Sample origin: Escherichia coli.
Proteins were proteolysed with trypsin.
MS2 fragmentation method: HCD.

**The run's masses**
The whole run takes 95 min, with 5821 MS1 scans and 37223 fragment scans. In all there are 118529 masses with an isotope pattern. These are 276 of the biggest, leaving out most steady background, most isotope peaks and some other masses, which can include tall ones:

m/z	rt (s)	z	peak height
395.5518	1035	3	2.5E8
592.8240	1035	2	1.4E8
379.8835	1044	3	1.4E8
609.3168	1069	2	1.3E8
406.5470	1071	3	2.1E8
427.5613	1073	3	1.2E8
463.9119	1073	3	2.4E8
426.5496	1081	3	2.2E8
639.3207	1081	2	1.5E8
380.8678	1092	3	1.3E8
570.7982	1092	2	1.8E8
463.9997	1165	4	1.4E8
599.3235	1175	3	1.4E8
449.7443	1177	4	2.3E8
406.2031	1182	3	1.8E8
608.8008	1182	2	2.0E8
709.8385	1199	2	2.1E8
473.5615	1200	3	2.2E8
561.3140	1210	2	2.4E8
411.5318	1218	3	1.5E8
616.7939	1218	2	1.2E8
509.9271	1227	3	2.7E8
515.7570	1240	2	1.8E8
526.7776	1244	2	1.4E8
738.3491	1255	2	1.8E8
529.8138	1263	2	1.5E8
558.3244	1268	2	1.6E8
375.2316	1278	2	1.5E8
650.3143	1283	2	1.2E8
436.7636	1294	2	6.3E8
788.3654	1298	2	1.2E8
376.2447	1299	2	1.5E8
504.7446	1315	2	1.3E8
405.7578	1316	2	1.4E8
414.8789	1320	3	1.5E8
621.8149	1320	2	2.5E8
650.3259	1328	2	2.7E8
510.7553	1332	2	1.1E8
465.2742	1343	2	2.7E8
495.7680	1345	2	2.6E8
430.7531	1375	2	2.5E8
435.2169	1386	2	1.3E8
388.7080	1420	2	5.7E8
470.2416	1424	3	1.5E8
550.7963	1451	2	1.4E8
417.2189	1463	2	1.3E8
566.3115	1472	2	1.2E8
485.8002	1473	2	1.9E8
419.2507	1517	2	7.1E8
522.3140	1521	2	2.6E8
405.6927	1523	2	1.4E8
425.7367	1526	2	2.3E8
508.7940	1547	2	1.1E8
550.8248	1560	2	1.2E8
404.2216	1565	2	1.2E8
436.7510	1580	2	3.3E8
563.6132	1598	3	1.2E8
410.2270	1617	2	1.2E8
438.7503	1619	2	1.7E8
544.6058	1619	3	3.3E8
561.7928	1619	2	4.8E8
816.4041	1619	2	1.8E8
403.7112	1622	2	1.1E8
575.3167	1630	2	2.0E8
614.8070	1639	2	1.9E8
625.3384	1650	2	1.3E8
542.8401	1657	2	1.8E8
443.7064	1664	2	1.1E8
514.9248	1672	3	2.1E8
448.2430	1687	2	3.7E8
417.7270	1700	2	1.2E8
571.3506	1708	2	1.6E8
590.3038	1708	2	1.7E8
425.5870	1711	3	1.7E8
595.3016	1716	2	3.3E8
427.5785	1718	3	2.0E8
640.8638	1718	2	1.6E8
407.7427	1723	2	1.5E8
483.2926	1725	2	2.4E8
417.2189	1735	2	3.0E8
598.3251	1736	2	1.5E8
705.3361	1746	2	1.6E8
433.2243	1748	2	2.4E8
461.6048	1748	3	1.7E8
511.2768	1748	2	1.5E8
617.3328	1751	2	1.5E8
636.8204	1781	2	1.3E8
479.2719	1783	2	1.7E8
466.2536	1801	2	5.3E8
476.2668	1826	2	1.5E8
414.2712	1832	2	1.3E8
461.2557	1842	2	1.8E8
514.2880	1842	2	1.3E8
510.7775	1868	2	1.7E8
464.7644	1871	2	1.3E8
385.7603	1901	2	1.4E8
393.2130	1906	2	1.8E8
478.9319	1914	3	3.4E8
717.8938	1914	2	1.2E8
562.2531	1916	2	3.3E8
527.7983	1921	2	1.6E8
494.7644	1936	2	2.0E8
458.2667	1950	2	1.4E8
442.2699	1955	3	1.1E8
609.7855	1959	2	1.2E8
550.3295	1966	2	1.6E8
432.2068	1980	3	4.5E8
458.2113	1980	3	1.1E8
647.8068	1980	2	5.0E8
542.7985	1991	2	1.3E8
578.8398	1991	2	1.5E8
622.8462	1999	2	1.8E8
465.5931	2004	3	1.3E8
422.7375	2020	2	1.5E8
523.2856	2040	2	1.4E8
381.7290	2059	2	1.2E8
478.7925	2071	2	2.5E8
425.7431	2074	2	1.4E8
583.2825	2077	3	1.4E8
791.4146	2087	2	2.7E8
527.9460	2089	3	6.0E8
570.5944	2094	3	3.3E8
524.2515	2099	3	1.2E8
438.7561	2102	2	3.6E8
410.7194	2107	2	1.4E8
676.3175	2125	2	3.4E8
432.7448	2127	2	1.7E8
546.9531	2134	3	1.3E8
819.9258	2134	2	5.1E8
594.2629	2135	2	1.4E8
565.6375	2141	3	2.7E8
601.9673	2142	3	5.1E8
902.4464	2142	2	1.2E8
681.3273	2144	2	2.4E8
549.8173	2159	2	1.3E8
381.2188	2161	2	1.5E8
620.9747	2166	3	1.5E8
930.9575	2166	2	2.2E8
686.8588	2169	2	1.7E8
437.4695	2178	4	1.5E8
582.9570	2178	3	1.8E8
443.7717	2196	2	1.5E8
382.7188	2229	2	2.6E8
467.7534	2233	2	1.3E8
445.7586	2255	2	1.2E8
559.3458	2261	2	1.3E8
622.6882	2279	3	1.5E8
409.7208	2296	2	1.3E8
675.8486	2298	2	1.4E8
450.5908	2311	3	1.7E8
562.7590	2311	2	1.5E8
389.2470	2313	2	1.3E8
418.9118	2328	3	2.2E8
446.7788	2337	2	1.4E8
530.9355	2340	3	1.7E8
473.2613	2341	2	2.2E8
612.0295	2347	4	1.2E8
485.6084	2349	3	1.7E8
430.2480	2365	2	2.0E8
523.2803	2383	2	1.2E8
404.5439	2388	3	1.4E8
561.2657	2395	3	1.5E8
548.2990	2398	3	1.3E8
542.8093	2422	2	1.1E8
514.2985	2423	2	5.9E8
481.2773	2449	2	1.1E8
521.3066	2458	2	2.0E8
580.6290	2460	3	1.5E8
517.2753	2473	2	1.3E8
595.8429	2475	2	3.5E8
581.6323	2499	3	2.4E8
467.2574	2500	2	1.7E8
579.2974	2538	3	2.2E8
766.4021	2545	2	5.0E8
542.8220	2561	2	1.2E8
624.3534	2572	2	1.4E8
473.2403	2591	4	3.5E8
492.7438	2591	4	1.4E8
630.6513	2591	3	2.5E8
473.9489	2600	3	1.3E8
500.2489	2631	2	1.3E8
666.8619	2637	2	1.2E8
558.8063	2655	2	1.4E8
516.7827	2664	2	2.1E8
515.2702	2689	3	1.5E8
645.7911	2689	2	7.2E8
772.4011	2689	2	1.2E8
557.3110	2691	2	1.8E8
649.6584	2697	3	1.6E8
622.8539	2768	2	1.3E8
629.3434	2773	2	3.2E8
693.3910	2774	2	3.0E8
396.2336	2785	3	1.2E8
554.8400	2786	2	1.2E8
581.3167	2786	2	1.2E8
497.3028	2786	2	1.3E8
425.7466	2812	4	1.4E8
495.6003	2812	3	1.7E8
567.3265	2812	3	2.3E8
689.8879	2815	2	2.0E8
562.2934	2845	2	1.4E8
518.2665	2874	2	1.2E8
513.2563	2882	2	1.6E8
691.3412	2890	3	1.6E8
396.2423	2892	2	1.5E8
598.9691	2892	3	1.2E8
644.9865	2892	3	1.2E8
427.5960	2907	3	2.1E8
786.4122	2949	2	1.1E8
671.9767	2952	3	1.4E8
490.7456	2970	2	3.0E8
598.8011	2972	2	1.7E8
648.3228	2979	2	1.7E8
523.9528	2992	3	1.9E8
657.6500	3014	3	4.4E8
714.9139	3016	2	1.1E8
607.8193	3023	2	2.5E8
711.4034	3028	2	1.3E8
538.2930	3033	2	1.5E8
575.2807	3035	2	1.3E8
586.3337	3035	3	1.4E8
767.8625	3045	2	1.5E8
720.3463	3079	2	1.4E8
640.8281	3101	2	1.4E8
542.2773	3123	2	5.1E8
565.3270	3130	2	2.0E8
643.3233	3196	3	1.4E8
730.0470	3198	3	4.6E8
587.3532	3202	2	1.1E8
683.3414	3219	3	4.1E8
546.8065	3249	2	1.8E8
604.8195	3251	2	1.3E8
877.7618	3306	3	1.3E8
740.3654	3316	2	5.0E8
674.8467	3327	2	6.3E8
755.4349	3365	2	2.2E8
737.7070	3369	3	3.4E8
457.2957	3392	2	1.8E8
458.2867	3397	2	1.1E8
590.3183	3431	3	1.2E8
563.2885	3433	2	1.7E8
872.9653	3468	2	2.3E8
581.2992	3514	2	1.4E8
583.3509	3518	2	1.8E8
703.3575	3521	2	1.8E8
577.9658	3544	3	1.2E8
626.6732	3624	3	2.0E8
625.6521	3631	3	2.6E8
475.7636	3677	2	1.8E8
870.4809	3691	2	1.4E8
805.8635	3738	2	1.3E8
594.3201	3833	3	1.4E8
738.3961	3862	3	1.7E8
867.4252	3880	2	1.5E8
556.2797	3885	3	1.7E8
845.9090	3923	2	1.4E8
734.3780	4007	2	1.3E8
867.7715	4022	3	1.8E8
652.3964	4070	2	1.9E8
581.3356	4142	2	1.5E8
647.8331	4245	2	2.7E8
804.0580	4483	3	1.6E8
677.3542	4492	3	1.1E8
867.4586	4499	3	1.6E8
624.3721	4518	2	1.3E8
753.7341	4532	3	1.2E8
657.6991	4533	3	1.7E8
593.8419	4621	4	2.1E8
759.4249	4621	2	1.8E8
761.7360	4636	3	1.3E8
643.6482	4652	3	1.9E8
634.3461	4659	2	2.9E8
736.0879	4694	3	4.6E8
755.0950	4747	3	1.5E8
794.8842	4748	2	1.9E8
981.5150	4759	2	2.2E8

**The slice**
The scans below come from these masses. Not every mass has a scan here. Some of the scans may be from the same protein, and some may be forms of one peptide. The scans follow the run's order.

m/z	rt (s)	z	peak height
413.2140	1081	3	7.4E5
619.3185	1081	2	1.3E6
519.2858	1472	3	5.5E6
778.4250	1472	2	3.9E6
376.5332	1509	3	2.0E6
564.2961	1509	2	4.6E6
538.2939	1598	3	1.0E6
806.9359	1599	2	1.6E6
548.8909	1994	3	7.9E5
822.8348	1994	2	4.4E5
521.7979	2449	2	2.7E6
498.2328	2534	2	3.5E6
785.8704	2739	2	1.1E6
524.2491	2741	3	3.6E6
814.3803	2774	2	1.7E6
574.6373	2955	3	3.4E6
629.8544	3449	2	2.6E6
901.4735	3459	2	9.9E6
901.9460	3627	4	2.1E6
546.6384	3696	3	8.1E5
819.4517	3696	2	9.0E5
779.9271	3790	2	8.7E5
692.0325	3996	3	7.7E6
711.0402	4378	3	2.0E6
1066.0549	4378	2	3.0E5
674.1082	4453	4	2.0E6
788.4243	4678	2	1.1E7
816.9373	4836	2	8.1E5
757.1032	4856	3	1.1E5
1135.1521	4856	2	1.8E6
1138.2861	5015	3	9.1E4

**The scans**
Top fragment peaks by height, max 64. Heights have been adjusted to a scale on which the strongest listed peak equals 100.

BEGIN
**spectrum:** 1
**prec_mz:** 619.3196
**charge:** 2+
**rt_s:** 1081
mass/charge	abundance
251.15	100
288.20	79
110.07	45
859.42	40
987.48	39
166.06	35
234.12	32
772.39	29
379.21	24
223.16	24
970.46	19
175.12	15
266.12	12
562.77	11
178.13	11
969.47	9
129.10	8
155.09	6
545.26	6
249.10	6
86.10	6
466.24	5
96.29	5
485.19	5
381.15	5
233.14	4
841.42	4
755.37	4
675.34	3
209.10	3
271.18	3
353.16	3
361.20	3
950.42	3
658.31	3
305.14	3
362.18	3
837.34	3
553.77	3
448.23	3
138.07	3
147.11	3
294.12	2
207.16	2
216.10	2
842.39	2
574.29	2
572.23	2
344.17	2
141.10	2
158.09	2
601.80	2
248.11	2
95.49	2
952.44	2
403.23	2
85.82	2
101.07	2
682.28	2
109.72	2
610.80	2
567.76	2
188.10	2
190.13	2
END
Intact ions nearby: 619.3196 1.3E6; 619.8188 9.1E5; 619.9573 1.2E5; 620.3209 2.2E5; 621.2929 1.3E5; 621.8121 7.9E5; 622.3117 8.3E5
Fragment annotation: y1 175.12 | y2 288.20 | y3 403.23 | y5 574.29 | y6 675.34 | y7 772.39 | y8 859.42 | y9 987.48 | y10++ 562.77 | b2 251.15 | b3 379.21 | b4 466.24 | b9 950.42 | y1-NH3 158.09 | y2-NH3 271.18 | y6-NH3 658.31 | y7-NH3 755.37 | y8-H2O 841.42 | y8-NH3 842.39 | y9-H2O 969.47 | y9-NH3 970.46 | y10-H2O++ 553.77 | b2-H2O 233.14 | b3-H2O 361.20 | b3-NH3 362.18 | b4-H2O 448.23 | a2 223.16 | precursor-NH3++ 610.80 | internal-QS-CO 188.10 | internal-QS 216.10 | internal-HQ 266.12 | internal-HQS 353.16 | Imm-L/I 86.10 | Imm-Q 101.07 | Imm-H 110.07
Match: LHQSPTGNDIR
Estimated probability: 99%
Close rivals: -
From: Mechanosensing system component YbdG (ybdG, P0AAT4)

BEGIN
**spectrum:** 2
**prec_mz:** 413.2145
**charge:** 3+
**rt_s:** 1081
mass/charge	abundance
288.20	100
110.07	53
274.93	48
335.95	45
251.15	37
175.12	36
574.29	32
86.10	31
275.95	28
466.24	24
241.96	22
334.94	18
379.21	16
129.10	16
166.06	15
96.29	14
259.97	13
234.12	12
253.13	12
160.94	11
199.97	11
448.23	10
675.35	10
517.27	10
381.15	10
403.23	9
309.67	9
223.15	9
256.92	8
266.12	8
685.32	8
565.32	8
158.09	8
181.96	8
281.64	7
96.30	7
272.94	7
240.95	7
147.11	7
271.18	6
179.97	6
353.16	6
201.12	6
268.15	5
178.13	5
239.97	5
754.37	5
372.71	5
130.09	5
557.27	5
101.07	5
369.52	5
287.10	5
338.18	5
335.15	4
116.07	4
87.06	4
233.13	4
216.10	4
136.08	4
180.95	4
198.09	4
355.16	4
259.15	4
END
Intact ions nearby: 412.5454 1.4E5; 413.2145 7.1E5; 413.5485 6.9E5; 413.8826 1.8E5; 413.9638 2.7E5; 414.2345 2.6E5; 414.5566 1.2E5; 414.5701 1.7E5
The same neutral mass as scan 1, at another charge and at about the same time. Shared peaks include that scan's b2, b3, b4, y1, y2, y3, y5 and y6.
Fragment annotation: y1 175.12 | y2 288.20 | y3 403.23 | y4 517.27 | y5 574.29 | y6 675.35 | y6++ 338.18 | b2 251.15 | b3 379.21 | b4 466.24 | y1-NH3 158.09 | y2-NH3 271.18 | y5-NH3 557.27 | b4-H2O 448.23 | a2 223.15 | internal-QS-H2O 198.09 | internal-QS 216.10 | internal-HQ 266.12 | internal-GND 287.10 | internal-HQS-H2O 335.15 | internal-HQS 353.16 | Imm-L/I 86.10 | Imm-N 87.06 | Imm-Q 101.07 | Imm-H 110.07
Match: LHQSPTGNDIR
Estimated probability: 99%
Close rivals: -
From: Mechanosensing system component YbdG (ybdG, P0AAT4)

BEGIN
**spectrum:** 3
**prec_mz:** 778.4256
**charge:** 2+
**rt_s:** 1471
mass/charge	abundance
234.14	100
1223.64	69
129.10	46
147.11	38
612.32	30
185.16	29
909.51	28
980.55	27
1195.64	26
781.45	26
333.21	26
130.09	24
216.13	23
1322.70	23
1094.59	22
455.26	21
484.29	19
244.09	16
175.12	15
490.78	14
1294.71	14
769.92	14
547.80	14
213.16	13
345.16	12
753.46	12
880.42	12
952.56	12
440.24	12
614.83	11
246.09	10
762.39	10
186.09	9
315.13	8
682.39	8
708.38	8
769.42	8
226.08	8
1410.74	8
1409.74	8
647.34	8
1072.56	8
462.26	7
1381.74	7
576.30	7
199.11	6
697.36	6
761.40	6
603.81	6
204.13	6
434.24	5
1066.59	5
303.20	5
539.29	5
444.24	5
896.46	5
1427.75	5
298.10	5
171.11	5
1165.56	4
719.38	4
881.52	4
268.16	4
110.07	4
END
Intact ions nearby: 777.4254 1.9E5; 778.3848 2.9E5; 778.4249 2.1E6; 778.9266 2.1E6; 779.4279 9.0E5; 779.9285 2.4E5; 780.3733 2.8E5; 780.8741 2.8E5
Fragment annotation: y1 147.11 | y2 234.14 | y3 333.21 | y4 462.26 | y5 576.30 | y6 647.34 | y10 1072.56 | y11++ 614.83 | b2 213.16 | b4 484.29 | b6 682.39 | b7 781.45 | b8 909.51 | b8++ 455.26 | b9 980.55 | b9++ 490.78 | b10 1094.59 | b10++ 547.80 | b11 1223.64 | b11++ 612.32 | b12 1322.70 | b13 1409.74 | y1-H2O 129.10 | y1-NH3 130.09 | y2-H2O 216.13 | y4-H2O 444.24 | b10-NH3++ 539.29 | b11-NH3++ 603.81 | a2 185.16 | a7 753.46 | a8 881.52 | a9 952.56 | a10 1066.59 | a11 1195.64 | a12 1294.71 | a13 1381.74 | precursor-H2O++ 769.42 | precursor-NH3++ 769.92 | internal-PT-CO 171.11 | internal-AN 186.09 | internal-PT 199.11 | internal-NE-H2O 226.08 | internal-NE 244.09 | internal-ANE 315.13 | b13 isotope 1410.74
Match: LVDRPTVQANEVSK
Estimated probability: 99%
Close rivals: -
From: G/U mismatch-specific DNA glycosylase (mug, P0A9H1)

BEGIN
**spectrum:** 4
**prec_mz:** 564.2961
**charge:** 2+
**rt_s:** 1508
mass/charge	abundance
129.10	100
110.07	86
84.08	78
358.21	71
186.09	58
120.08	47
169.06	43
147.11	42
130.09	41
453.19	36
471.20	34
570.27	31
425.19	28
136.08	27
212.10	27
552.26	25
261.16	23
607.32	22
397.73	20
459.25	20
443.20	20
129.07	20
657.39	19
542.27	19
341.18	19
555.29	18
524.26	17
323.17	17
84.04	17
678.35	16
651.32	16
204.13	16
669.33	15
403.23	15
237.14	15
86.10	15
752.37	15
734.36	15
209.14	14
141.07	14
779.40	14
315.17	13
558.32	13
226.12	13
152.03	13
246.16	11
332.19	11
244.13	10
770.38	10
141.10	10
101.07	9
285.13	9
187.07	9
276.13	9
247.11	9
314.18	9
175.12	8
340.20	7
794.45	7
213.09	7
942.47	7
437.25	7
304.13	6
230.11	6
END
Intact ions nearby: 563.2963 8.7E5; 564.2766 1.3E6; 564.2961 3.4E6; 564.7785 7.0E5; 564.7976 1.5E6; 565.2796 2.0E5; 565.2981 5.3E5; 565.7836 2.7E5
Fragment annotation: y1 147.11 | y2 261.16 | y3 358.21 | y4 459.25 | y5 558.32 | y6 657.39 | y7 794.45 | y7++ 397.73 | b2 187.07 | b4 471.20 | b5 570.27 | b6 669.33 | b7 770.38 | y1-H2O 129.10 | y1-NH3 130.09 | y2-NH3 244.13 | y3-H2O 340.20 | y3-NH3 341.18 | b2-H2O 169.06 | b4-H2O 453.19 | b5-H2O 552.26 | b6-H2O 651.32 | b7-H2O 752.37 | a4 443.20 | a5 542.27 | precursor-H2O++ 555.29 | internal-PN 212.10 | internal-FH 285.13 | internal-HVVT 437.25 | Imm-E-H2O 84.04 | Imm-K-NH3 84.08 | Imm-H 110.07 | Imm-F 120.08
Match: EGFHVVTPNK
Estimated probability: 99%
Close rivals: -
From: Bifunctional aspartokinase/homoserine dehydrogenase 1 (thrA, P00561)

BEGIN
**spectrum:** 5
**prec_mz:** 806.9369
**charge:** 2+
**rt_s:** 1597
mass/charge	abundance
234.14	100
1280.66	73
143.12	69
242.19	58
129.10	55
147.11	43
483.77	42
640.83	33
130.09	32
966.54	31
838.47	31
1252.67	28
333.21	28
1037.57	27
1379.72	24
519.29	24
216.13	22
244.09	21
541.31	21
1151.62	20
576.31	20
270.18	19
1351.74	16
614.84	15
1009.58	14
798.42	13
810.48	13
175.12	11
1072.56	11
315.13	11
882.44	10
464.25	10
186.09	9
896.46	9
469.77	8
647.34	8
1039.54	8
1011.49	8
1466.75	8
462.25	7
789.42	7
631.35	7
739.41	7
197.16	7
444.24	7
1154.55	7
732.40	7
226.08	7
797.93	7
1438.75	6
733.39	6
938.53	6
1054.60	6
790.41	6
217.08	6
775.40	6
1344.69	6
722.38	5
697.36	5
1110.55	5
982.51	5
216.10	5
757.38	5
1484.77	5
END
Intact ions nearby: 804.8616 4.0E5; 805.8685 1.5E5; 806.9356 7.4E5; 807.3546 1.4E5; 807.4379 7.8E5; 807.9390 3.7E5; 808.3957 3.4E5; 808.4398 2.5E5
Against scan 3, this peptide measures about 57.02 Da heavier. Shared peaks include scan 3's y1, y2, y3, y4, y6, y10 and y11++. Moved by the same mass: scan 3's b2 to 270.18, b4 to 541.31, b6 to 739.41, b7 to 838.47, b8 to 966.54.
Fragment annotation: y1 147.11 | y2 234.14 | y3 333.21 | y4 462.25 | y6 647.34 | y7 775.40 | y10 1072.56 | y11++ 614.84 | b2 270.18 | b4 541.31 | b6 739.41 | b7 838.47 | b8 966.54 | b8++ 483.77 | b9 1037.57 | b9++ 519.29 | b10 1151.62 | b11 1280.66 | b11++ 640.83 | b12 1379.72 | b13 1466.75 | y1-H2O 129.10 | y1-NH3 130.09 | y2-H2O 216.13 | y4-H2O 444.24 | y7-H2O 757.38 | b6-NH3 722.38 | a1 143.12 | a2 242.19 | a7 810.48 | a9 1009.58 | a11 1252.67 | a12 1351.74 | a13 1438.75 | precursor-H2O++ 797.93 | precursor-NH3++ 798.42 | internal-AN 186.09 | internal-NE-CO 216.10 | internal-NE-H2O 226.08 | internal-NE 244.09 | internal-ANE 315.13
Match: (cam)-LVDRPTVQANEVSK
Estimated probability: 65%
Close rivals: -
From: G/U mismatch-specific DNA glycosylase (mug, P0A9H1), if the peptide is right

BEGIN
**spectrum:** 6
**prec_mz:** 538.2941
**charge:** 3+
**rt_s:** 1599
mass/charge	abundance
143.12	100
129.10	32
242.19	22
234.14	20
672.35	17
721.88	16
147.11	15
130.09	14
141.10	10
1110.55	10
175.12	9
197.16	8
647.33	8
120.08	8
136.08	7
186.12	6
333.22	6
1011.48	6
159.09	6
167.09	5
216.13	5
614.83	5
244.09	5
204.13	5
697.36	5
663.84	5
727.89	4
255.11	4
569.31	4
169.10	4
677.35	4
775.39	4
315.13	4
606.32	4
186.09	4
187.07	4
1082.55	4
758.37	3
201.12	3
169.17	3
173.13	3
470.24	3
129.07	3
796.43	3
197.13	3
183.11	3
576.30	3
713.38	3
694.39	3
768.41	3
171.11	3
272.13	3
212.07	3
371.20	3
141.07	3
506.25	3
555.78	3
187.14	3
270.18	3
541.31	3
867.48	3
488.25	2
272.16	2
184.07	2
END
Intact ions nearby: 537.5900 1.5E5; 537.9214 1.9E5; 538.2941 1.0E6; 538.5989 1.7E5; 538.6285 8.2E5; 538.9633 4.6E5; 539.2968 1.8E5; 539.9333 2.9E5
Compared with scan 3, the neutral mass is about 57.02 Da heavier. Shared peaks include scan 3's y1, y2, y5, y6 and y11++. Moved by the same mass: scan 3's b2 to 270.18, b4 to 541.31.
Fragment annotation: y1 147.11 | y2 234.14 | y5 576.30 | y6 647.33 | y7 775.39 | y11++ 614.83 | y12++ 672.35 | y13++ 721.88 | b1 171.11 | b2 270.18 | b4 541.31 | y1-H2O 129.10 | y1-NH3 130.09 | y2-H2O 216.13 | y7-NH3 758.37 | y11-NH3++ 606.32 | y12-NH3++ 663.84 | a1 143.12 | a2 242.19 | internal-TV-CO 173.13 | internal-TV-H2O 183.11 | internal-AN 186.09 | internal-TV 201.12 | internal-NE 244.09 | internal-DR 272.13 | internal-ANE 315.13 | internal-VDR 371.20 | internal-DRPT 470.24
Match: (cam)-LVDRPTVQANEVSK
Estimated probability: 85%
Close rivals: -
From: G/U mismatch-specific DNA glycosylase (mug, P0A9H1)

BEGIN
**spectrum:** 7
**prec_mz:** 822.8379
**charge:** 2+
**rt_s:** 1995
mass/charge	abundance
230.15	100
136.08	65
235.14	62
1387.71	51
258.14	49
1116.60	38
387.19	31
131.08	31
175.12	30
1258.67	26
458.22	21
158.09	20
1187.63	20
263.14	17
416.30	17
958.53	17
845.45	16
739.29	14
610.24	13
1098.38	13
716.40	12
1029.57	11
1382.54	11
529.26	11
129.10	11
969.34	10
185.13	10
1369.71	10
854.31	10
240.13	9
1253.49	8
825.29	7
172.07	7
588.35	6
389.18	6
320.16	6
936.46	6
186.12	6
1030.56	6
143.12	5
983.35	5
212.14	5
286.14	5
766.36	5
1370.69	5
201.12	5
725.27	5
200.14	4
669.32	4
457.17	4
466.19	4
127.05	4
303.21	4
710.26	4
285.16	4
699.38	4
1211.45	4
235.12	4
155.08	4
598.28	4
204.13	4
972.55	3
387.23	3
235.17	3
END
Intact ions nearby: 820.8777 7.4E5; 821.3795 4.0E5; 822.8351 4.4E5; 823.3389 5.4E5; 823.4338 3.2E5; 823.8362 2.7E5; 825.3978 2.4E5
Fragment annotation: y1 175.12 | y4 739.29 | y5 854.31 | y6 983.35 | y7 1098.38 | y8 1211.45 | y10 1382.54 | b2 263.14 | b3 320.16 | y1-NH3 158.09 | a2 235.14 | internal-GNI 285.16 | Imm-Y 136.08
Match: YVGNIDEDGVC(gsh)R
Estimated probability: 85%
Close rivals: -
From: Bifunctional aspartokinase/homoserine dehydrogenase 1 (thrA, P00561)

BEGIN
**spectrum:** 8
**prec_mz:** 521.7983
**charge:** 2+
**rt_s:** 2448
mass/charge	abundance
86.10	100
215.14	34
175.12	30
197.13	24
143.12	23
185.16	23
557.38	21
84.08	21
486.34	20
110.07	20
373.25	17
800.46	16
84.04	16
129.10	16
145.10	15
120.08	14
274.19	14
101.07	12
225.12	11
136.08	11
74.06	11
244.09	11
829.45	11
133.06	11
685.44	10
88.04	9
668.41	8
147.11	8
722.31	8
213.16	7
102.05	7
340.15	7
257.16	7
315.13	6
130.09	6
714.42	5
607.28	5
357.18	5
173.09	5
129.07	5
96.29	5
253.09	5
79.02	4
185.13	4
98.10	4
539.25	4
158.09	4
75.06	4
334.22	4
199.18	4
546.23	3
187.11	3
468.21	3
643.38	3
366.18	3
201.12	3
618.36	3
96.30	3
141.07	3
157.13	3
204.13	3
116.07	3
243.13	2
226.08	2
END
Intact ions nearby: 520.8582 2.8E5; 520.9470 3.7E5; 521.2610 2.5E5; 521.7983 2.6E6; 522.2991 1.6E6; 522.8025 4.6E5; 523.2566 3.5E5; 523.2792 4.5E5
Fragment annotation: y1 175.12 | y2 274.19 | y3 373.25 | y4 486.34 | y5 557.38 | y6 685.44 | y7 800.46 | b2 243.13 | y1-NH3 158.09 | y2-NH3 257.16 | y6-NH3 668.41 | b2-H2O 225.12 | b3-H2O 340.15 | b4-H2O 468.21 | b5-H2O 539.25 | a1 102.05 | a2 215.14 | internal-AL-CO 157.13 | internal-AL 185.13 | internal-LV-CO 185.16 | internal-LV 213.16 | internal-DQ 244.09 | internal-DQA 315.13 | internal-LDQ 357.18 | Imm-E-H2O 84.04 | Imm-L/I 86.10 | Imm-D 88.04 | Imm-Q 101.07
Match: ELDQALVVR
Estimated probability: 99%
Close rivals: -
From: G/U mismatch-specific DNA glycosylase (mug, P0A9H1)

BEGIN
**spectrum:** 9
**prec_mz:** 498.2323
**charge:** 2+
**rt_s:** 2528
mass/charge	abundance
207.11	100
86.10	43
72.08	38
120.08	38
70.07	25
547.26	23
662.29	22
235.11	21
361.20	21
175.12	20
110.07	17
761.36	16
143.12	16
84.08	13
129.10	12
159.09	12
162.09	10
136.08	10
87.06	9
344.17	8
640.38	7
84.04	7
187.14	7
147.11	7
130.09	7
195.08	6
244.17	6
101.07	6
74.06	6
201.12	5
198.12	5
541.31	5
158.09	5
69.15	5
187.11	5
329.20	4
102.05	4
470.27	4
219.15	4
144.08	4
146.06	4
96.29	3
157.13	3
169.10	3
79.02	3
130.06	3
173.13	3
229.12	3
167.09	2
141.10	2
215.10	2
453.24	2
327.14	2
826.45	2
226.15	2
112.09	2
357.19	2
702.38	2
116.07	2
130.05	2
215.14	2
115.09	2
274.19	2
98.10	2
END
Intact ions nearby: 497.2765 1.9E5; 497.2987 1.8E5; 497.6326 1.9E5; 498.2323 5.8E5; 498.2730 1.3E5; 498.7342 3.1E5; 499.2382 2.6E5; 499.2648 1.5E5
Fragment annotation: y1 175.12 | y2 361.20 | y4 547.26 | y5 662.29 | y6 761.36 | b2 235.11 | y1-NH3 158.09 | y2-NH3 344.17 | a2 207.11 | internal-VD-CO 187.11 | internal-VD 215.10 | Imm-V 72.08 | Imm-E-H2O 84.04 | Imm-E 102.05 | Imm-R-NH3 112.09 | Imm-F 120.08 | Imm-W 159.09
Match: SFVDGEWR
Estimated probability: 99%
Close rivals: -
From: Esterase YbfF (ybfF, P75736)

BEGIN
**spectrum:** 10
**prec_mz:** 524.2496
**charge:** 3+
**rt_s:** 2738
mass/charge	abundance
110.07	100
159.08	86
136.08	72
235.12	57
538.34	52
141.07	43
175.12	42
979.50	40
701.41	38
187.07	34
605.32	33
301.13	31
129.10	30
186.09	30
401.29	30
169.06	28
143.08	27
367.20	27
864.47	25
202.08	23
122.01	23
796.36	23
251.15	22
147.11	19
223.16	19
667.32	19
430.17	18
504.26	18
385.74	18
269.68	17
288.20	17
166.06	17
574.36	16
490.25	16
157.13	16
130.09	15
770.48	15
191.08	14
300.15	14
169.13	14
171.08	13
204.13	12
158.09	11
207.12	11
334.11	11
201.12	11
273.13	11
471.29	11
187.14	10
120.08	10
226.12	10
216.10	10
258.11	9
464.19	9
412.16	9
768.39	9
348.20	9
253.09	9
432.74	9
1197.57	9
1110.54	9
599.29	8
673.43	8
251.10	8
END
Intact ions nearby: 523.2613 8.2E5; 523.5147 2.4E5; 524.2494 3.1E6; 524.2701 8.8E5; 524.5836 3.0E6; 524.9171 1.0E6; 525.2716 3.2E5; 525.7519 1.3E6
Fragment annotation: y1 175.12 | y2 288.20 | y3 401.29 | y4 538.34 | y4++ 269.68 | y5 701.41 | y6 864.47 | y6++ 432.74 | y7 979.50 | y7++ 490.25 | y8 1110.54 | y9 1197.57 | y9++ 599.29 | b2 186.09 | b2-NH3 169.06 | a2 158.09 | internal-SMD 334.11 | internal-YYH 464.19 | Imm-H 110.07 | Imm-Y 136.08
Match: ANTSSMDYYHLLR
Estimated probability: 99%
Close rivals: -
From: a variant or close relative of Bifunctional aspartokinase/homoserine dehydrogenase 1 (thrA, P00561)

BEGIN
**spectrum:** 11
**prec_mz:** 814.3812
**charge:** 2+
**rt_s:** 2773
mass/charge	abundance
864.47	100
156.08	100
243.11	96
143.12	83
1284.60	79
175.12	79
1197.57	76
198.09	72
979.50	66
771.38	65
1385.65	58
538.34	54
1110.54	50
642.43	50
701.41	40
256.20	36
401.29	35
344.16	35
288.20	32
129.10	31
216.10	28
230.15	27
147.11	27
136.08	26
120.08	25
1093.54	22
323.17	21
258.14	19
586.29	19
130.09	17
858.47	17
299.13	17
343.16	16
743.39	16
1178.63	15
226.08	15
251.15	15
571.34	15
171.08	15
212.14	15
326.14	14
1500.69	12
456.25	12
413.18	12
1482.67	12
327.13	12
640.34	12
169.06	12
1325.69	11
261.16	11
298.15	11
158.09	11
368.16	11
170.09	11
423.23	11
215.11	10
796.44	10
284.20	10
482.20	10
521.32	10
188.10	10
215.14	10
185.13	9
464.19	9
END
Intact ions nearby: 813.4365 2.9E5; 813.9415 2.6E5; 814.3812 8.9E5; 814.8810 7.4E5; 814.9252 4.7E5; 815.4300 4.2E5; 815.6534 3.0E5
Compared with scan 10, the neutral mass is about 57.02 Da heavier. Shared peaks include that scan's y2, y3, y4, y5, y6, y7, y8 and y9. Moved by the same mass: scan 10's b2 to 243.11.
Fragment annotation: y1 175.12 | y2 288.20 | y3 401.29 | y4 538.34 | y5 701.41 | y6 864.47 | y7 979.50 | y8 1110.54 | y9 1197.57 | y10 1284.60 | y11 1385.65 | b2 243.11 | b3 344.16 | y1-NH3 158.09 | y4-NH3 521.32 | y12-NH3 1482.67 | b2-NH3 226.08 | b3-NH3 327.13 | b4-H2O 413.18 | a2 215.11 | internal-NT-CO 188.10 | internal-NT-H2O 198.09 | internal-NT 216.10 | internal-HL 251.15 | internal-YYH 464.19 | Imm-Y 136.08
Match: (cam)-ANTSSMDYYHLLR
Estimated probability: 70%
Close rivals: -
From: a variant or close relative of Bifunctional aspartokinase/homoserine dehydrogenase 1 (thrA, P00561), if the peptide is right

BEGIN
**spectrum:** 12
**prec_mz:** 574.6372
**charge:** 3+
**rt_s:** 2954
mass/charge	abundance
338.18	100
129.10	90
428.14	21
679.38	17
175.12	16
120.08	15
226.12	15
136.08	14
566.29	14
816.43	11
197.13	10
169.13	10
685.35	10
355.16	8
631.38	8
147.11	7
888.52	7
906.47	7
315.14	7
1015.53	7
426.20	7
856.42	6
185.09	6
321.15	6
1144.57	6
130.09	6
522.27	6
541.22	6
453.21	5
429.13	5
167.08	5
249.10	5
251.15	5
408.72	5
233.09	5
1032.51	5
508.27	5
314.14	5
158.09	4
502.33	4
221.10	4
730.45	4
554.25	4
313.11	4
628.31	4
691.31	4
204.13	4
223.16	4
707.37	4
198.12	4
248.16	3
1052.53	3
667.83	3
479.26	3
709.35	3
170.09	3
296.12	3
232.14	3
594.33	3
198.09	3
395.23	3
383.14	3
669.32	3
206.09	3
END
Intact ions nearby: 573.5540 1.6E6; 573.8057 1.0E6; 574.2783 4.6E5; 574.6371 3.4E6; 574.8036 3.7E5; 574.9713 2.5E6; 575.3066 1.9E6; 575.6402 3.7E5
Fragment annotation: y1 175.12 | y2 338.18 | y3 453.21 | y4 566.29 | y5 679.38 | y6 816.43 | y6++ 408.72 | y8 1015.53 | y8++ 508.27 | y9 1144.57 | y11++ 685.35 | b6 707.37 | b8 906.47 | b9++ 522.27 | y1-NH3 158.09 | y2-NH3 321.15 | y10-NH3++ 628.31 | a2 197.13 | internal-PQ-CO 198.12 | internal-HL-CO 223.16 | internal-PQ 226.12 | internal-HL 251.15 | internal-PQE 355.16 | internal-PQEA 426.20 | internal-HLLD 479.26 | internal-PQEAQ 554.25 | internal-PQEAQH 691.31 | Imm-Y 136.08
Match: (pyro)-QLKPQEAQHLLDYR
Estimated probability: 99%
Close rivals: -
From: G/U mismatch-specific DNA glycosylase (mug, P0A9H1)
Another precursor seems to contribute: EMGTVELLTR, charge 2, m/z 574.80; its peaks: y4 502.33 | y5 631.38 | y6 730.45 | y8 888.52

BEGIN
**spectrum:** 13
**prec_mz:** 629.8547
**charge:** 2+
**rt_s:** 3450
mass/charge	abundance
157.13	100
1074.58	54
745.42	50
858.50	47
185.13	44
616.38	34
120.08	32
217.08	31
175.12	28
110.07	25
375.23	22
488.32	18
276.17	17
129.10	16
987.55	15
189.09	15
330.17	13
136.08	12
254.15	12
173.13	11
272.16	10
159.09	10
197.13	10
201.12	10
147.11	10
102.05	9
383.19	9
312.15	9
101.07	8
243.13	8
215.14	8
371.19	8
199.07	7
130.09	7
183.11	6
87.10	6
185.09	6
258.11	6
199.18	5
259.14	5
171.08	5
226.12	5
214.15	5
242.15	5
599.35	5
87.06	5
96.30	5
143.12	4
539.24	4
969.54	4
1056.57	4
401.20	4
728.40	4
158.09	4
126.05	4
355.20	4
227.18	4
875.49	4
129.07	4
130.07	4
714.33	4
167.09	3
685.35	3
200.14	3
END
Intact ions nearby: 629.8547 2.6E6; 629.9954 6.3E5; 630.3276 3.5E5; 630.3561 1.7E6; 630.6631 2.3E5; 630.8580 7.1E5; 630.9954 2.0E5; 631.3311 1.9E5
Fragment annotation: y1 175.12 | y2 276.17 | y3 375.23 | y4 488.32 | y5 616.38 | y6 745.42 | y7 858.50 | y8 987.55 | y9 1074.58 | b2 185.13 | b3 272.16 | b4 401.20 | y1-NH3 158.09 | y2-NH3 259.14 | y5-NH3 599.35 | y8-H2O 969.54 | y9-H2O 1056.57 | b3-H2O 254.15 | b4-H2O 383.19 | a2 157.13 | internal-LS-CO 173.13 | internal-LS-H2O 183.11 | internal-SE-CO 189.09 | internal-SE-H2O 199.07 | internal-LS 201.12 | internal-QI-CO 214.15 | internal-EL-CO 215.14 | internal-SE 217.08 | internal-QI 242.15 | internal-EL 243.13 | internal-EQ 258.11 | internal-LSE-H2O 312.15 | internal-LSE 330.17 | internal-LEQ 371.19 | Imm-Q 101.07 | Imm-E 102.05
Match: ALSELEQIVTR
Estimated probability: 99%
Close rivals: -
From: Exodeoxyribonuclease 7 small subunit (xseB, P0A8H1)

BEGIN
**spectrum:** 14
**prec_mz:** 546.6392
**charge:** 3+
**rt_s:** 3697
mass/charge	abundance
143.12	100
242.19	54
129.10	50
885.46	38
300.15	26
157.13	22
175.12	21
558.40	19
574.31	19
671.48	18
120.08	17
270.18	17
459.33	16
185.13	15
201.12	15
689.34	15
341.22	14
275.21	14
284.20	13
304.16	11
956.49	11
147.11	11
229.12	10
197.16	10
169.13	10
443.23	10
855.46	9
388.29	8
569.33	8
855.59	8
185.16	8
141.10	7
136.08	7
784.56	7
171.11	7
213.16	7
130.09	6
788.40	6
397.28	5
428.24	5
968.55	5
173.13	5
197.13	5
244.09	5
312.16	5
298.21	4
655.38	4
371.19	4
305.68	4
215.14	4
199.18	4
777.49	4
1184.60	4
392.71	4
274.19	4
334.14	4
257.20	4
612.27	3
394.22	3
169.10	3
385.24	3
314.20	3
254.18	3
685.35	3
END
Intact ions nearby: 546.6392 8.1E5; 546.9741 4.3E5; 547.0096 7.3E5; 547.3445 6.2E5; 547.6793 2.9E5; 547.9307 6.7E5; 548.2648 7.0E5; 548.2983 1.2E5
Fragment annotation: y1 175.12 | y2 274.19 | y4 574.31 | y5 689.34 | y6 788.40 | y7 885.46 | y7++ 443.23 | y8 956.49 | y10 1184.60 | b1 171.11 | b2 270.18 | b3 341.22 | b5 569.33 | y3-NH3 394.22 | a1 143.12 | a2 242.19 | internal-AP-CO 141.10 | internal-AI-CO 157.13 | internal-AP 169.10 | internal-PV-CO 169.13 | internal-AI 185.13 | internal-PV 197.13 | internal-ID-CO 201.12 | internal-ID 229.12 | internal-VAI 284.20 | internal-AID 300.15 | internal-PVD 312.16 | internal-PVDYH 612.27 | Imm-Y 136.08
Match: (cam)-LVAIDIAPVDYHVR
Estimated probability: 90%
Close rivals: -
From: Esterase YbfF (ybfF, P75736)

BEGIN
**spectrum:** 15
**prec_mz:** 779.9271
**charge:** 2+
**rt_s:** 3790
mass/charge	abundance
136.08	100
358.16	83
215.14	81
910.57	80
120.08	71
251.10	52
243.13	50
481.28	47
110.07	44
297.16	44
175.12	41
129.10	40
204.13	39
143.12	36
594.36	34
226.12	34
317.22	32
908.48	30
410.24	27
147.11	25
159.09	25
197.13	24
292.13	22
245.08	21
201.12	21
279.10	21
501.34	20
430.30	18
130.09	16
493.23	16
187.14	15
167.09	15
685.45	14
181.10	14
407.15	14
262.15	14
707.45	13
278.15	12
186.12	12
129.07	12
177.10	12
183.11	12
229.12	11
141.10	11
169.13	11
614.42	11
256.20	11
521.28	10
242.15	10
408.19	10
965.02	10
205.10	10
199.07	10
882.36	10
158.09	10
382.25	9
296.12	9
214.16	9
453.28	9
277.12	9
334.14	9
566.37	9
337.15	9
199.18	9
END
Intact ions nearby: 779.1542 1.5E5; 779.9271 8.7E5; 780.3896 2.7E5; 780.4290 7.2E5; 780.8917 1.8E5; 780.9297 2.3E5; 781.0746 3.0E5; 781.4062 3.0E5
Fragment annotation: y1 147.11 | y2 204.13 | y3 317.22 | y4 430.30 | y5 501.34 | y6 614.42 | y7 685.45 | y9 910.57 | b2 243.13 | b3 358.16 | y1-H2O 129.10 | y1-NH3 130.09 | y2-H2O 186.12 | a2 215.14 | internal-PQA 297.16 | internal-DYQ 407.15 | internal-PQAL 410.24 | internal-PQALA 481.28 | internal-PQALAI 594.36 | Imm-Y 136.08
Match: IEDYQPQALAILGK
Estimated probability: 99%
Close rivals: -
From: G/U mismatch-specific DNA glycosylase (mug, P0A9H1)

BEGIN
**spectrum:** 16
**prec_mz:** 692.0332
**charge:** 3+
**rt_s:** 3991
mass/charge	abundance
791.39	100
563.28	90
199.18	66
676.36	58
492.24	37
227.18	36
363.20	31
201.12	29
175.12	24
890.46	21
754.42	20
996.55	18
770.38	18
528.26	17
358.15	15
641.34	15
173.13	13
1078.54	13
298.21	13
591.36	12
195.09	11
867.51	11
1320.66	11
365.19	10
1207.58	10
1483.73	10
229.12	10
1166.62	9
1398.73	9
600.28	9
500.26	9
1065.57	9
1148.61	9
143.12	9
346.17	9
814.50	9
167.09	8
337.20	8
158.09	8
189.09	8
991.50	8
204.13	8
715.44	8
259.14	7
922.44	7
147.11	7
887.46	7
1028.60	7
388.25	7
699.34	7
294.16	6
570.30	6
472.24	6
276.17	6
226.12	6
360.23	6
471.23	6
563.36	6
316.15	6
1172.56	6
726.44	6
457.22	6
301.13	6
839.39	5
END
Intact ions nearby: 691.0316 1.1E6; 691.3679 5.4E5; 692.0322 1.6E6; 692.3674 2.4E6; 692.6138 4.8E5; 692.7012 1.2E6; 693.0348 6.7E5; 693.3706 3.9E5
Fragment annotation: y1 175.12 | y2 276.17 | y3 363.20 | y4 492.24 | y5 563.28 | y6 676.36 | y7 791.39 | y8 890.46 | y9 991.50 | y10 1078.54 | y11 1207.58 | y12 1320.66 | y13 1483.73 | b2 227.18 | b3 298.21 | b6 591.36 | b7 754.42 | b8 867.51 | b9 996.55 | b13 1398.73 | y1-NH3 158.09 | y2-NH3 259.14 | y3-NH3 346.17 | b10-H2O 1065.57 | b11-H2O 1166.62 | a2 199.18 | internal-GH-CO 167.09 | internal-TV-CO 173.13 | internal-ST 189.09 | internal-GH 195.09 | internal-TV 201.12 | internal-DI 229.12 | internal-VGH 294.16 | internal-TVD 316.15 | internal-GHY 358.15 | internal-AVGH 365.19 | internal-VGHY 457.22 | internal-GHYL 471.23
Match: LLAVGHYLESTVDIAESTR
Estimated probability: 99%
Close rivals: -
From: Bifunctional aspartokinase/homoserine dehydrogenase 1 (thrA, P00561)

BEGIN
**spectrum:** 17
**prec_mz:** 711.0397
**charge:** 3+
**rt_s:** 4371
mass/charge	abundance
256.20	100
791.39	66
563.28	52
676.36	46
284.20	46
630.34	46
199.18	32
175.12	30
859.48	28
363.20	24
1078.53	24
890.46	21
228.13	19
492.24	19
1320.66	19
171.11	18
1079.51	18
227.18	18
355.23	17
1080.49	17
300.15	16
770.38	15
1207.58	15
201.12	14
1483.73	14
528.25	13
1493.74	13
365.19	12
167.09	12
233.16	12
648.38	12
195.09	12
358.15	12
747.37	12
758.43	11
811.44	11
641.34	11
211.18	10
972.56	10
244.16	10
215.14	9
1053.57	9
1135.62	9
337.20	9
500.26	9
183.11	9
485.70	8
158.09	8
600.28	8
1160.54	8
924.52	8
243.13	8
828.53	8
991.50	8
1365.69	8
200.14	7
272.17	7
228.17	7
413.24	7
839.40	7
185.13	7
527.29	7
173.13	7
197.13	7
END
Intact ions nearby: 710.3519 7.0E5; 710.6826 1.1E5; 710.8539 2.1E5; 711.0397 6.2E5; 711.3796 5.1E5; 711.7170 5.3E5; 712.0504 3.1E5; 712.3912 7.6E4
Relative to scan 16, this peptide measures about 57.02 Da heavier. Shared peaks include that scan's y6, y7, y8, y9, y10, y11, y12 and y13. Moved by the same mass: that scan's b2 to 284.20, b3 to 355.23, b6 to 648.38, b7 to 811.44, b8 to 924.52.
Fragment annotation: y1 175.12 | y3 363.20 | y4 492.24 | y5 563.28 | y6 676.36 | y7 791.39 | y8 890.46 | y9 991.50 | y10 1078.53 | y11 1207.58 | y12 1320.66 | y13 1483.73 | y15++ 839.40 | b1 171.11 | b2 284.20 | b3 355.23 | b6 648.38 | b7 811.44 | b8 924.52 | b9 1053.57 | b9++ 527.29 | y1-NH3 158.09 | a2 256.20 | internal-GH-CO 167.09 | internal-TV-CO 173.13 | internal-TV-H2O 183.11 | internal-LA 185.13 | internal-GH 195.09 | internal-TV 201.12 | internal-LE-CO 215.14 | internal-AVG 228.13 | internal-LE 243.13 | internal-DIA 300.15 | internal-GHY 358.15 | internal-AVGH 365.19
Match: (cam)-LLAVGHYLESTVDIAESTR
Estimated probability: 85%
Close rivals: -
From: Bifunctional aspartokinase/homoserine dehydrogenase 1 (thrA, P00561)

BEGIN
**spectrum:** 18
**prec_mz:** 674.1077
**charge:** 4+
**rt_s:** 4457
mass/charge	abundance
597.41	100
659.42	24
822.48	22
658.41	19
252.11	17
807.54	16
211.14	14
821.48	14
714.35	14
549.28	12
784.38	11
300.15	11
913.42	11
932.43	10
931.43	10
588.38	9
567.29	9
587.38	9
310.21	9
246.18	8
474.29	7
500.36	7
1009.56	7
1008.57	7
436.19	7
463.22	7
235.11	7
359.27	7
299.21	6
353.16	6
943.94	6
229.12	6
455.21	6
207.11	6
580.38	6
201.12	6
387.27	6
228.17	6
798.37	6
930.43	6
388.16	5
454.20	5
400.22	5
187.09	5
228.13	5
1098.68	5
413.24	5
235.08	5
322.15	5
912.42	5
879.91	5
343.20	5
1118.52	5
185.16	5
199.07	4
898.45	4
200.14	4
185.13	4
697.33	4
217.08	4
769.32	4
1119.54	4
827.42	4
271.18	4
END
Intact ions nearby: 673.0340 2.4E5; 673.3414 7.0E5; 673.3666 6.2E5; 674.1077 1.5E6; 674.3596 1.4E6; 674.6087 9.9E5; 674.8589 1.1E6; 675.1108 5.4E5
Fragment annotation: y3 387.27 | y4 500.36 | y5 597.41 | y5++ 299.21 | y7 807.54 | b2 228.17 | b3 343.20 | b4 400.22 | b6++ 322.15 | b7 714.35 | b8 827.42 | b9 898.45 | b14++ 798.37 | b15++ 879.91 | b16++ 943.94 | y2-NH3 271.18 | y5-NH3 580.38 | b2-NH3 211.14 | internal-PLV 310.21 | internal-YSH 388.16
Match: VKN(deam)GENALAFYSHYYQPLPLVLR
Estimated probability: 90%
Close rivals: VKNGEN(deam)ALAFYSHYYQPLPLVLR (5%)
The site of the modification is ambiguous.
From: Bifunctional aspartokinase/homoserine dehydrogenase 1 (thrA, P00561)

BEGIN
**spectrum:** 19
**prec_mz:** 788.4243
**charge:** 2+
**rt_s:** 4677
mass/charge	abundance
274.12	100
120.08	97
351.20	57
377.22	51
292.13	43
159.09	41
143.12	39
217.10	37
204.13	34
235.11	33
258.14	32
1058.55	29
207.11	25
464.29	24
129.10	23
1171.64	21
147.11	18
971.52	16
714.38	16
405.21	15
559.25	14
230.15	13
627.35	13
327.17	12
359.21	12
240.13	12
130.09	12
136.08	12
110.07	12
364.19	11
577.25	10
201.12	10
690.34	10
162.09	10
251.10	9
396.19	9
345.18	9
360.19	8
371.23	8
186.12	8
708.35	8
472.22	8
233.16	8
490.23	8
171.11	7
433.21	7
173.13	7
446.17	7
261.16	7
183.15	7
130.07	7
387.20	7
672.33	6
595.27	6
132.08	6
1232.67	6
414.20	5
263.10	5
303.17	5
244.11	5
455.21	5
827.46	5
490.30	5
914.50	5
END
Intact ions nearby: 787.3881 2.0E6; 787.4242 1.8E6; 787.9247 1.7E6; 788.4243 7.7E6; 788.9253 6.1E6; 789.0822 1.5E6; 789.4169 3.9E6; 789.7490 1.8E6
Fragment annotation: y1 147.11 | y2 204.13 | y3 351.20 | y4 464.29 | y5 627.35 | y6 714.38 | y7 827.46 | y8 914.50 | y9 971.52 | y10 1058.55 | y11 1171.64 | b2 235.11 | b3 292.13 | b4 405.21 | y1-H2O 129.10 | y1-NH3 130.09 | y2-H2O 186.12 | b2-H2O 217.10 | b3-H2O 274.12 | b4-H2O 387.20 | a2 207.11 | a4 377.22 | internal-GI-CO 143.12 | internal-GI 171.11 | internal-LS-CO 173.13 | internal-LS 201.12 | internal-IF-CO 233.16 | internal-SGI-H2O 240.13 | internal-SY 251.10 | internal-SGI 258.14 | internal-IF 261.16 | internal-LSGS 345.18 | internal-LSY 364.19 | internal-SGIL 371.23 | Imm-F 120.08 | Imm-Y 136.08
Match: FSGILSGSLSYIFGK
Estimated probability: 99%
Close rivals: -
From: Bifunctional aspartokinase/homoserine dehydrogenase 1 (thrA, P00561)

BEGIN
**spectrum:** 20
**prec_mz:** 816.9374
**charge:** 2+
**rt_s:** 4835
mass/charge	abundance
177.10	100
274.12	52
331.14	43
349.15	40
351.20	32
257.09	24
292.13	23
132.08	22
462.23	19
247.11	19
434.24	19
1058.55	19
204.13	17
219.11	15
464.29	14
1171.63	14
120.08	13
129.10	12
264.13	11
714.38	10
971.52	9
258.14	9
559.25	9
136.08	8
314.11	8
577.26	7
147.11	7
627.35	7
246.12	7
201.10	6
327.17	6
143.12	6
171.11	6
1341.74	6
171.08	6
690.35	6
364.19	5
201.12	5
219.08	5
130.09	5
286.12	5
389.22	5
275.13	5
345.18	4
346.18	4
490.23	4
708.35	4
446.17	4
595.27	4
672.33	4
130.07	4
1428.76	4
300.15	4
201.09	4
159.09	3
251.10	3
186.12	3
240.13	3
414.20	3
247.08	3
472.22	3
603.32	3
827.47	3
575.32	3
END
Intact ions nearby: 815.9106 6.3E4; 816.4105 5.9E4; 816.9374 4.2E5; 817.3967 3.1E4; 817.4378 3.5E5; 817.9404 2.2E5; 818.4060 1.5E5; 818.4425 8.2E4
Relative to scan 19, the neutral mass is about 57.03 Da heavier. Recurring here: that scan's y3, y4, y5, y6, y7, y9, y10 and y11. Shifted by that mass: scan 19's b2 to 292.13, b3 to 349.15, b4 to 462.23.
Fragment annotation: y1 147.11 | y2 204.13 | y3 351.20 | y4 464.29 | y5 627.35 | y6 714.38 | y7 827.47 | y9 971.52 | y10 1058.55 | y11 1171.63 | y13 1341.74 | y14 1428.76 | b2 292.13 | b3 349.15 | b4 462.23 | b5 575.32 | y1-H2O 129.10 | y1-NH3 130.09 | y2-H2O 186.12 | b2-H2O 274.12 | b3-H2O 331.14 | a1 177.10 | a2 264.13 | a4 434.24 | internal-GI-CO 143.12 | internal-GI 171.11 | internal-LS 201.12 | internal-SGI-H2O 240.13 | internal-SY 251.10 | internal-SGI 258.14 | internal-LSGS 345.18 | internal-LSY-H2O 346.18 | internal-LSY 364.19 | Imm-F 120.08 | Imm-Y 136.08
Match: (cam)-FSGILSGSLSYIFGK
Estimated probability: 90%
Close rivals: -
From: Bifunctional aspartokinase/homoserine dehydrogenase 1 (thrA, P00561)

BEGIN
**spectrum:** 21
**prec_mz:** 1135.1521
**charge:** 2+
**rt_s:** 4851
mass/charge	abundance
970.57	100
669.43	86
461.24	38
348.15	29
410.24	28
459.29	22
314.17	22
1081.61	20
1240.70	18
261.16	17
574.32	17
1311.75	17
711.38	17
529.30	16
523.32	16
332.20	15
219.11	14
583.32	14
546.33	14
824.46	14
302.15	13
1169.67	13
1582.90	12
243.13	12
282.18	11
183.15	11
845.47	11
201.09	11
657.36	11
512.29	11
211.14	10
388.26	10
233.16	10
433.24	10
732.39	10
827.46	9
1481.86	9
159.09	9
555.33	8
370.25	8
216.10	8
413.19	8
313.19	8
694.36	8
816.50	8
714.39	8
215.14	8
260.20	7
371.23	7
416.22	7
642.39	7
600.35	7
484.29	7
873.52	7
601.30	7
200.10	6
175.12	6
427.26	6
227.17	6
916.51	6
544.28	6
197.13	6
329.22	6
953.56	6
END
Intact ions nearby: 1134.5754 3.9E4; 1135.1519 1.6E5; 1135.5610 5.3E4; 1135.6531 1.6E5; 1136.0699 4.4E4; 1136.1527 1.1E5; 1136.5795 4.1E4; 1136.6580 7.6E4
Fragment annotation: y2 260.20 | y3 388.26 | y4 459.29 | y6 669.43 | y7 816.50 | y8 873.52 | y9 970.57 | y11 1169.67 | y12 1240.70 | y13 1311.75 | y15 1481.86 | y16 1582.90 | b2 261.16 | b3 332.20 | b4 461.24 | b5 574.32 | b8 845.47 | y3-H2O 370.25 | y3-NH3 371.23 | y10-NH3 1081.61 | b8-H2O 827.46 | a2 233.16 | a4 433.24 | a5 546.33 | internal-PL-CO 183.15 | internal-LT-H2O 197.13 | internal-AQ 200.10 | internal-AE 201.09 | internal-PL 211.14 | internal-LT 215.14 | internal-FA 219.11 | internal-LL 227.17 | internal-EL 243.13 | internal-PLA 282.18 | internal-PGF 302.15 | internal-LAQ 313.19 | internal-AEL 314.17 | internal-FAE 348.15 | internal-PLAQ 410.24 | internal-AELL 427.26 | internal-PGFPL 512.29 | internal-PLAQL 523.32 | internal-PGFPLA 583.32
Match: IFAELLTGLAAAQPGFPLAQLK
Estimated probability: 99%
Close rivals: -
From: Bifunctional aspartokinase/homoserine dehydrogenase 1 (thrA, P00561)

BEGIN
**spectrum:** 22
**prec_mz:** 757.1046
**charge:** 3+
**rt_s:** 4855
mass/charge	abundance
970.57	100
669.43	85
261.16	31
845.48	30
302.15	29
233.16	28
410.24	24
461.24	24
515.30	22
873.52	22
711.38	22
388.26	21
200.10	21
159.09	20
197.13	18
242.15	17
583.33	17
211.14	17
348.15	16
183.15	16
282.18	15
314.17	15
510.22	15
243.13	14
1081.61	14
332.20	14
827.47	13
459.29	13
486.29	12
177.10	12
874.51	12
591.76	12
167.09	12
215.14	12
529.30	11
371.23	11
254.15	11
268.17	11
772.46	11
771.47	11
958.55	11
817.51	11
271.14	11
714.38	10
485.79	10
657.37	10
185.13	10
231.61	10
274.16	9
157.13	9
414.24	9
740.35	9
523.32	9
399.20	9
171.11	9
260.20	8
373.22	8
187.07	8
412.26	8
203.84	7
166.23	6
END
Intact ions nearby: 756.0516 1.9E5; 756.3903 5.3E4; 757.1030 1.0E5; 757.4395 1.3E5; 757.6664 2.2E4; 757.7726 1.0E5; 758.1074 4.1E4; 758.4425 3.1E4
Same neutral mass as scan 21, at another charge and at about the same time. Recurring here: that scan's b4, b8, y2, y3, y4, y6, y8 and y9.
Fragment annotation: y2 260.20 | y3 388.26 | y4 459.29 | y6 669.43 | y8 873.52 | y9 970.57 | y9++ 485.79 | b2 261.16 | b3 332.20 | b4 461.24 | b8 845.48 | b9 958.55 | y3-NH3 371.23 | y10-NH3 1081.61 | b8-H2O 827.47 | a2 233.16 | internal-LA-CO 157.13 | internal-GL 171.11 | internal-PL-CO 183.15 | internal-LA 185.13 | internal-LT-H2O 197.13 | internal-AQ 200.10 | internal-PL 211.14 | internal-LT 215.14 | internal-QL 242.15 | internal-EL 243.13 | internal-AAQ 271.14 | internal-PLA 282.18 | internal-PGF 302.15 | internal-AEL 314.17 | internal-FAE 348.15 | internal-PGFP 399.20 | internal-PLAQ 410.24 | internal-PLAQL 523.32
Match: IFAELLTGLAAAQPGFPLAQLK
Estimated probability: 99%
Close rivals: -
From: Bifunctional aspartokinase/homoserine dehydrogenase 1 (thrA, P00561)

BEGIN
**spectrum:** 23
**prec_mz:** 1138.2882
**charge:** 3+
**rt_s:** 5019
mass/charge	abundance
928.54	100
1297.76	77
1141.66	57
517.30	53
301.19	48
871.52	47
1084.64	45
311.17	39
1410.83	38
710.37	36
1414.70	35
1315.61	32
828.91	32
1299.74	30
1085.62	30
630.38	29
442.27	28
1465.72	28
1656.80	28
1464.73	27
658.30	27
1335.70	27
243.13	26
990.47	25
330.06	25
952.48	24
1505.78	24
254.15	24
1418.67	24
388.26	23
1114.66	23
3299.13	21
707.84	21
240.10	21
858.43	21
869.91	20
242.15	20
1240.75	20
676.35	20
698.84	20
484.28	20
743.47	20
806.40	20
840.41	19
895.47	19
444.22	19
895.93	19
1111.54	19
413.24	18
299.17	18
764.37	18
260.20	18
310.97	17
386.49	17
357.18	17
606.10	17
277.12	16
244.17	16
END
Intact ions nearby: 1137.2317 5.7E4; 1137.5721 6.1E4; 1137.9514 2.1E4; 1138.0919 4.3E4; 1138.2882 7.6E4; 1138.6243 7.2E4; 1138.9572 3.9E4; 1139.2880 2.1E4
Fragment annotation: y2 260.20 | y3 388.26 | y4 517.30 | y5 630.38 | y6 743.47 | y8 871.52 | y9 928.54 | y11 1084.64 | y12 1141.66 | y13 1240.75 | y14 1297.76 | y15 1410.83 | b6 710.37 | b11 1315.61 | b11++ 658.30 | b12 1414.70 | b12++ 707.84 | b14 1656.80 | b14++ 828.91 | b7-NH3 840.41 | b12-H2O++ 698.84 | internal-QL 242.15 | internal-IE 243.13 | internal-GGAL 299.17
Match: VTHQMLFNTDQVIEVFVIGVGGVGGALLEQLK via the M+1 peak
Estimated probability: 99%
Close rivals: -
From: Bifunctional aspartokinase/homoserine dehydrogenase 1 (thrA, P00561)

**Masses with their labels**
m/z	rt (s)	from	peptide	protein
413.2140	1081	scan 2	LHQSPTGNDIR	ybdG
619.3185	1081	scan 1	LHQSPTGNDIR	ybdG
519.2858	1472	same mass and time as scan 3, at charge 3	LVDRPTVQANEVSK	mug
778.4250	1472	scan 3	LVDRPTVQANEVSK	mug
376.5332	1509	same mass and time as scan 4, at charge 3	EGFHVVTPNK	thrA
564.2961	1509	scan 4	EGFHVVTPNK	thrA
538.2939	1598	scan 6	(cam)-LVDRPTVQANEVSK	mug
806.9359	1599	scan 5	(cam)-LVDRPTVQANEVSK (uncertain)	mug, if the peptide is right
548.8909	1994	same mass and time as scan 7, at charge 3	YVGNIDEDGVC(gsh)R	thrA
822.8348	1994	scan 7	YVGNIDEDGVC(gsh)R	thrA
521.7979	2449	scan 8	ELDQALVVR	mug
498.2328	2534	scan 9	SFVDGEWR	ybfF
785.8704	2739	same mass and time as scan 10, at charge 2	ANTSSMDYYHLLR	a variant or close relative of thrA
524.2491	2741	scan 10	ANTSSMDYYHLLR	a variant or close relative of thrA
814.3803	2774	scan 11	(cam)-ANTSSMDYYHLLR (uncertain)	a variant or close relative of thrA, if the peptide is right
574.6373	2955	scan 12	(pyro)-QLKPQEAQHLLDYR	mug
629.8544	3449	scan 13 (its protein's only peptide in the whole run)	ALSELEQIVTR	xseB (rests on one peptide)
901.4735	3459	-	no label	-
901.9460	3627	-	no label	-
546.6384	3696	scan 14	(cam)-LVAIDIAPVDYHVR	ybfF
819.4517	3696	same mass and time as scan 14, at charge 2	(cam)-LVAIDIAPVDYHVR	ybfF
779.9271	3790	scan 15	IEDYQPQALAILGK	mug
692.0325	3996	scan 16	LLAVGHYLESTVDIAESTR	thrA
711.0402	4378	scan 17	(cam)-LLAVGHYLESTVDIAESTR	thrA
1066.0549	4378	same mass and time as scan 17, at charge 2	(cam)-LLAVGHYLESTVDIAESTR	thrA
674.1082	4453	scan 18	VKN(deam)GENALAFYSHYYQPLPLVLR (site uncertain)	thrA
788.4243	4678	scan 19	FSGILSGSLSYIFGK	thrA
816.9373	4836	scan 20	(cam)-FSGILSGSLSYIFGK	thrA
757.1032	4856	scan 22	IFAELLTGLAAAQPGFPLAQLK	thrA
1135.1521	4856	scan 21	IFAELLTGLAAAQPGFPLAQLK	thrA
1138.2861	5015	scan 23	VTHQMLFNTDQVIEVFVIGVGGVGGALLEQLK via the M+1 peak	thrA

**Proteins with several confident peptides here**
- Scans 3, 6, 8, 12 and 15: 4 peptides of G/U mismatch-specific DNA glycosylase (mug, P0A9H1). These scans cover residues 50-63, 69-82, 96-109 and 158-166 of its 168 residues. Scan 5 may belong here too.
- Scans 4, 7, 10, 16, 17, 18, 19, 20, 21, 22 and 23: 8 peptides of Bifunctional aspartokinase/homoserine dehydrogenase 1 (thrA, P00561) or of its close relatives. Scan 11 may belong here too.
- Scans 9 and 14: 2 peptides of Esterase YbfF (ybfF, P75736). These scans cover residues 109-122 and 165-172 of its 254 residues.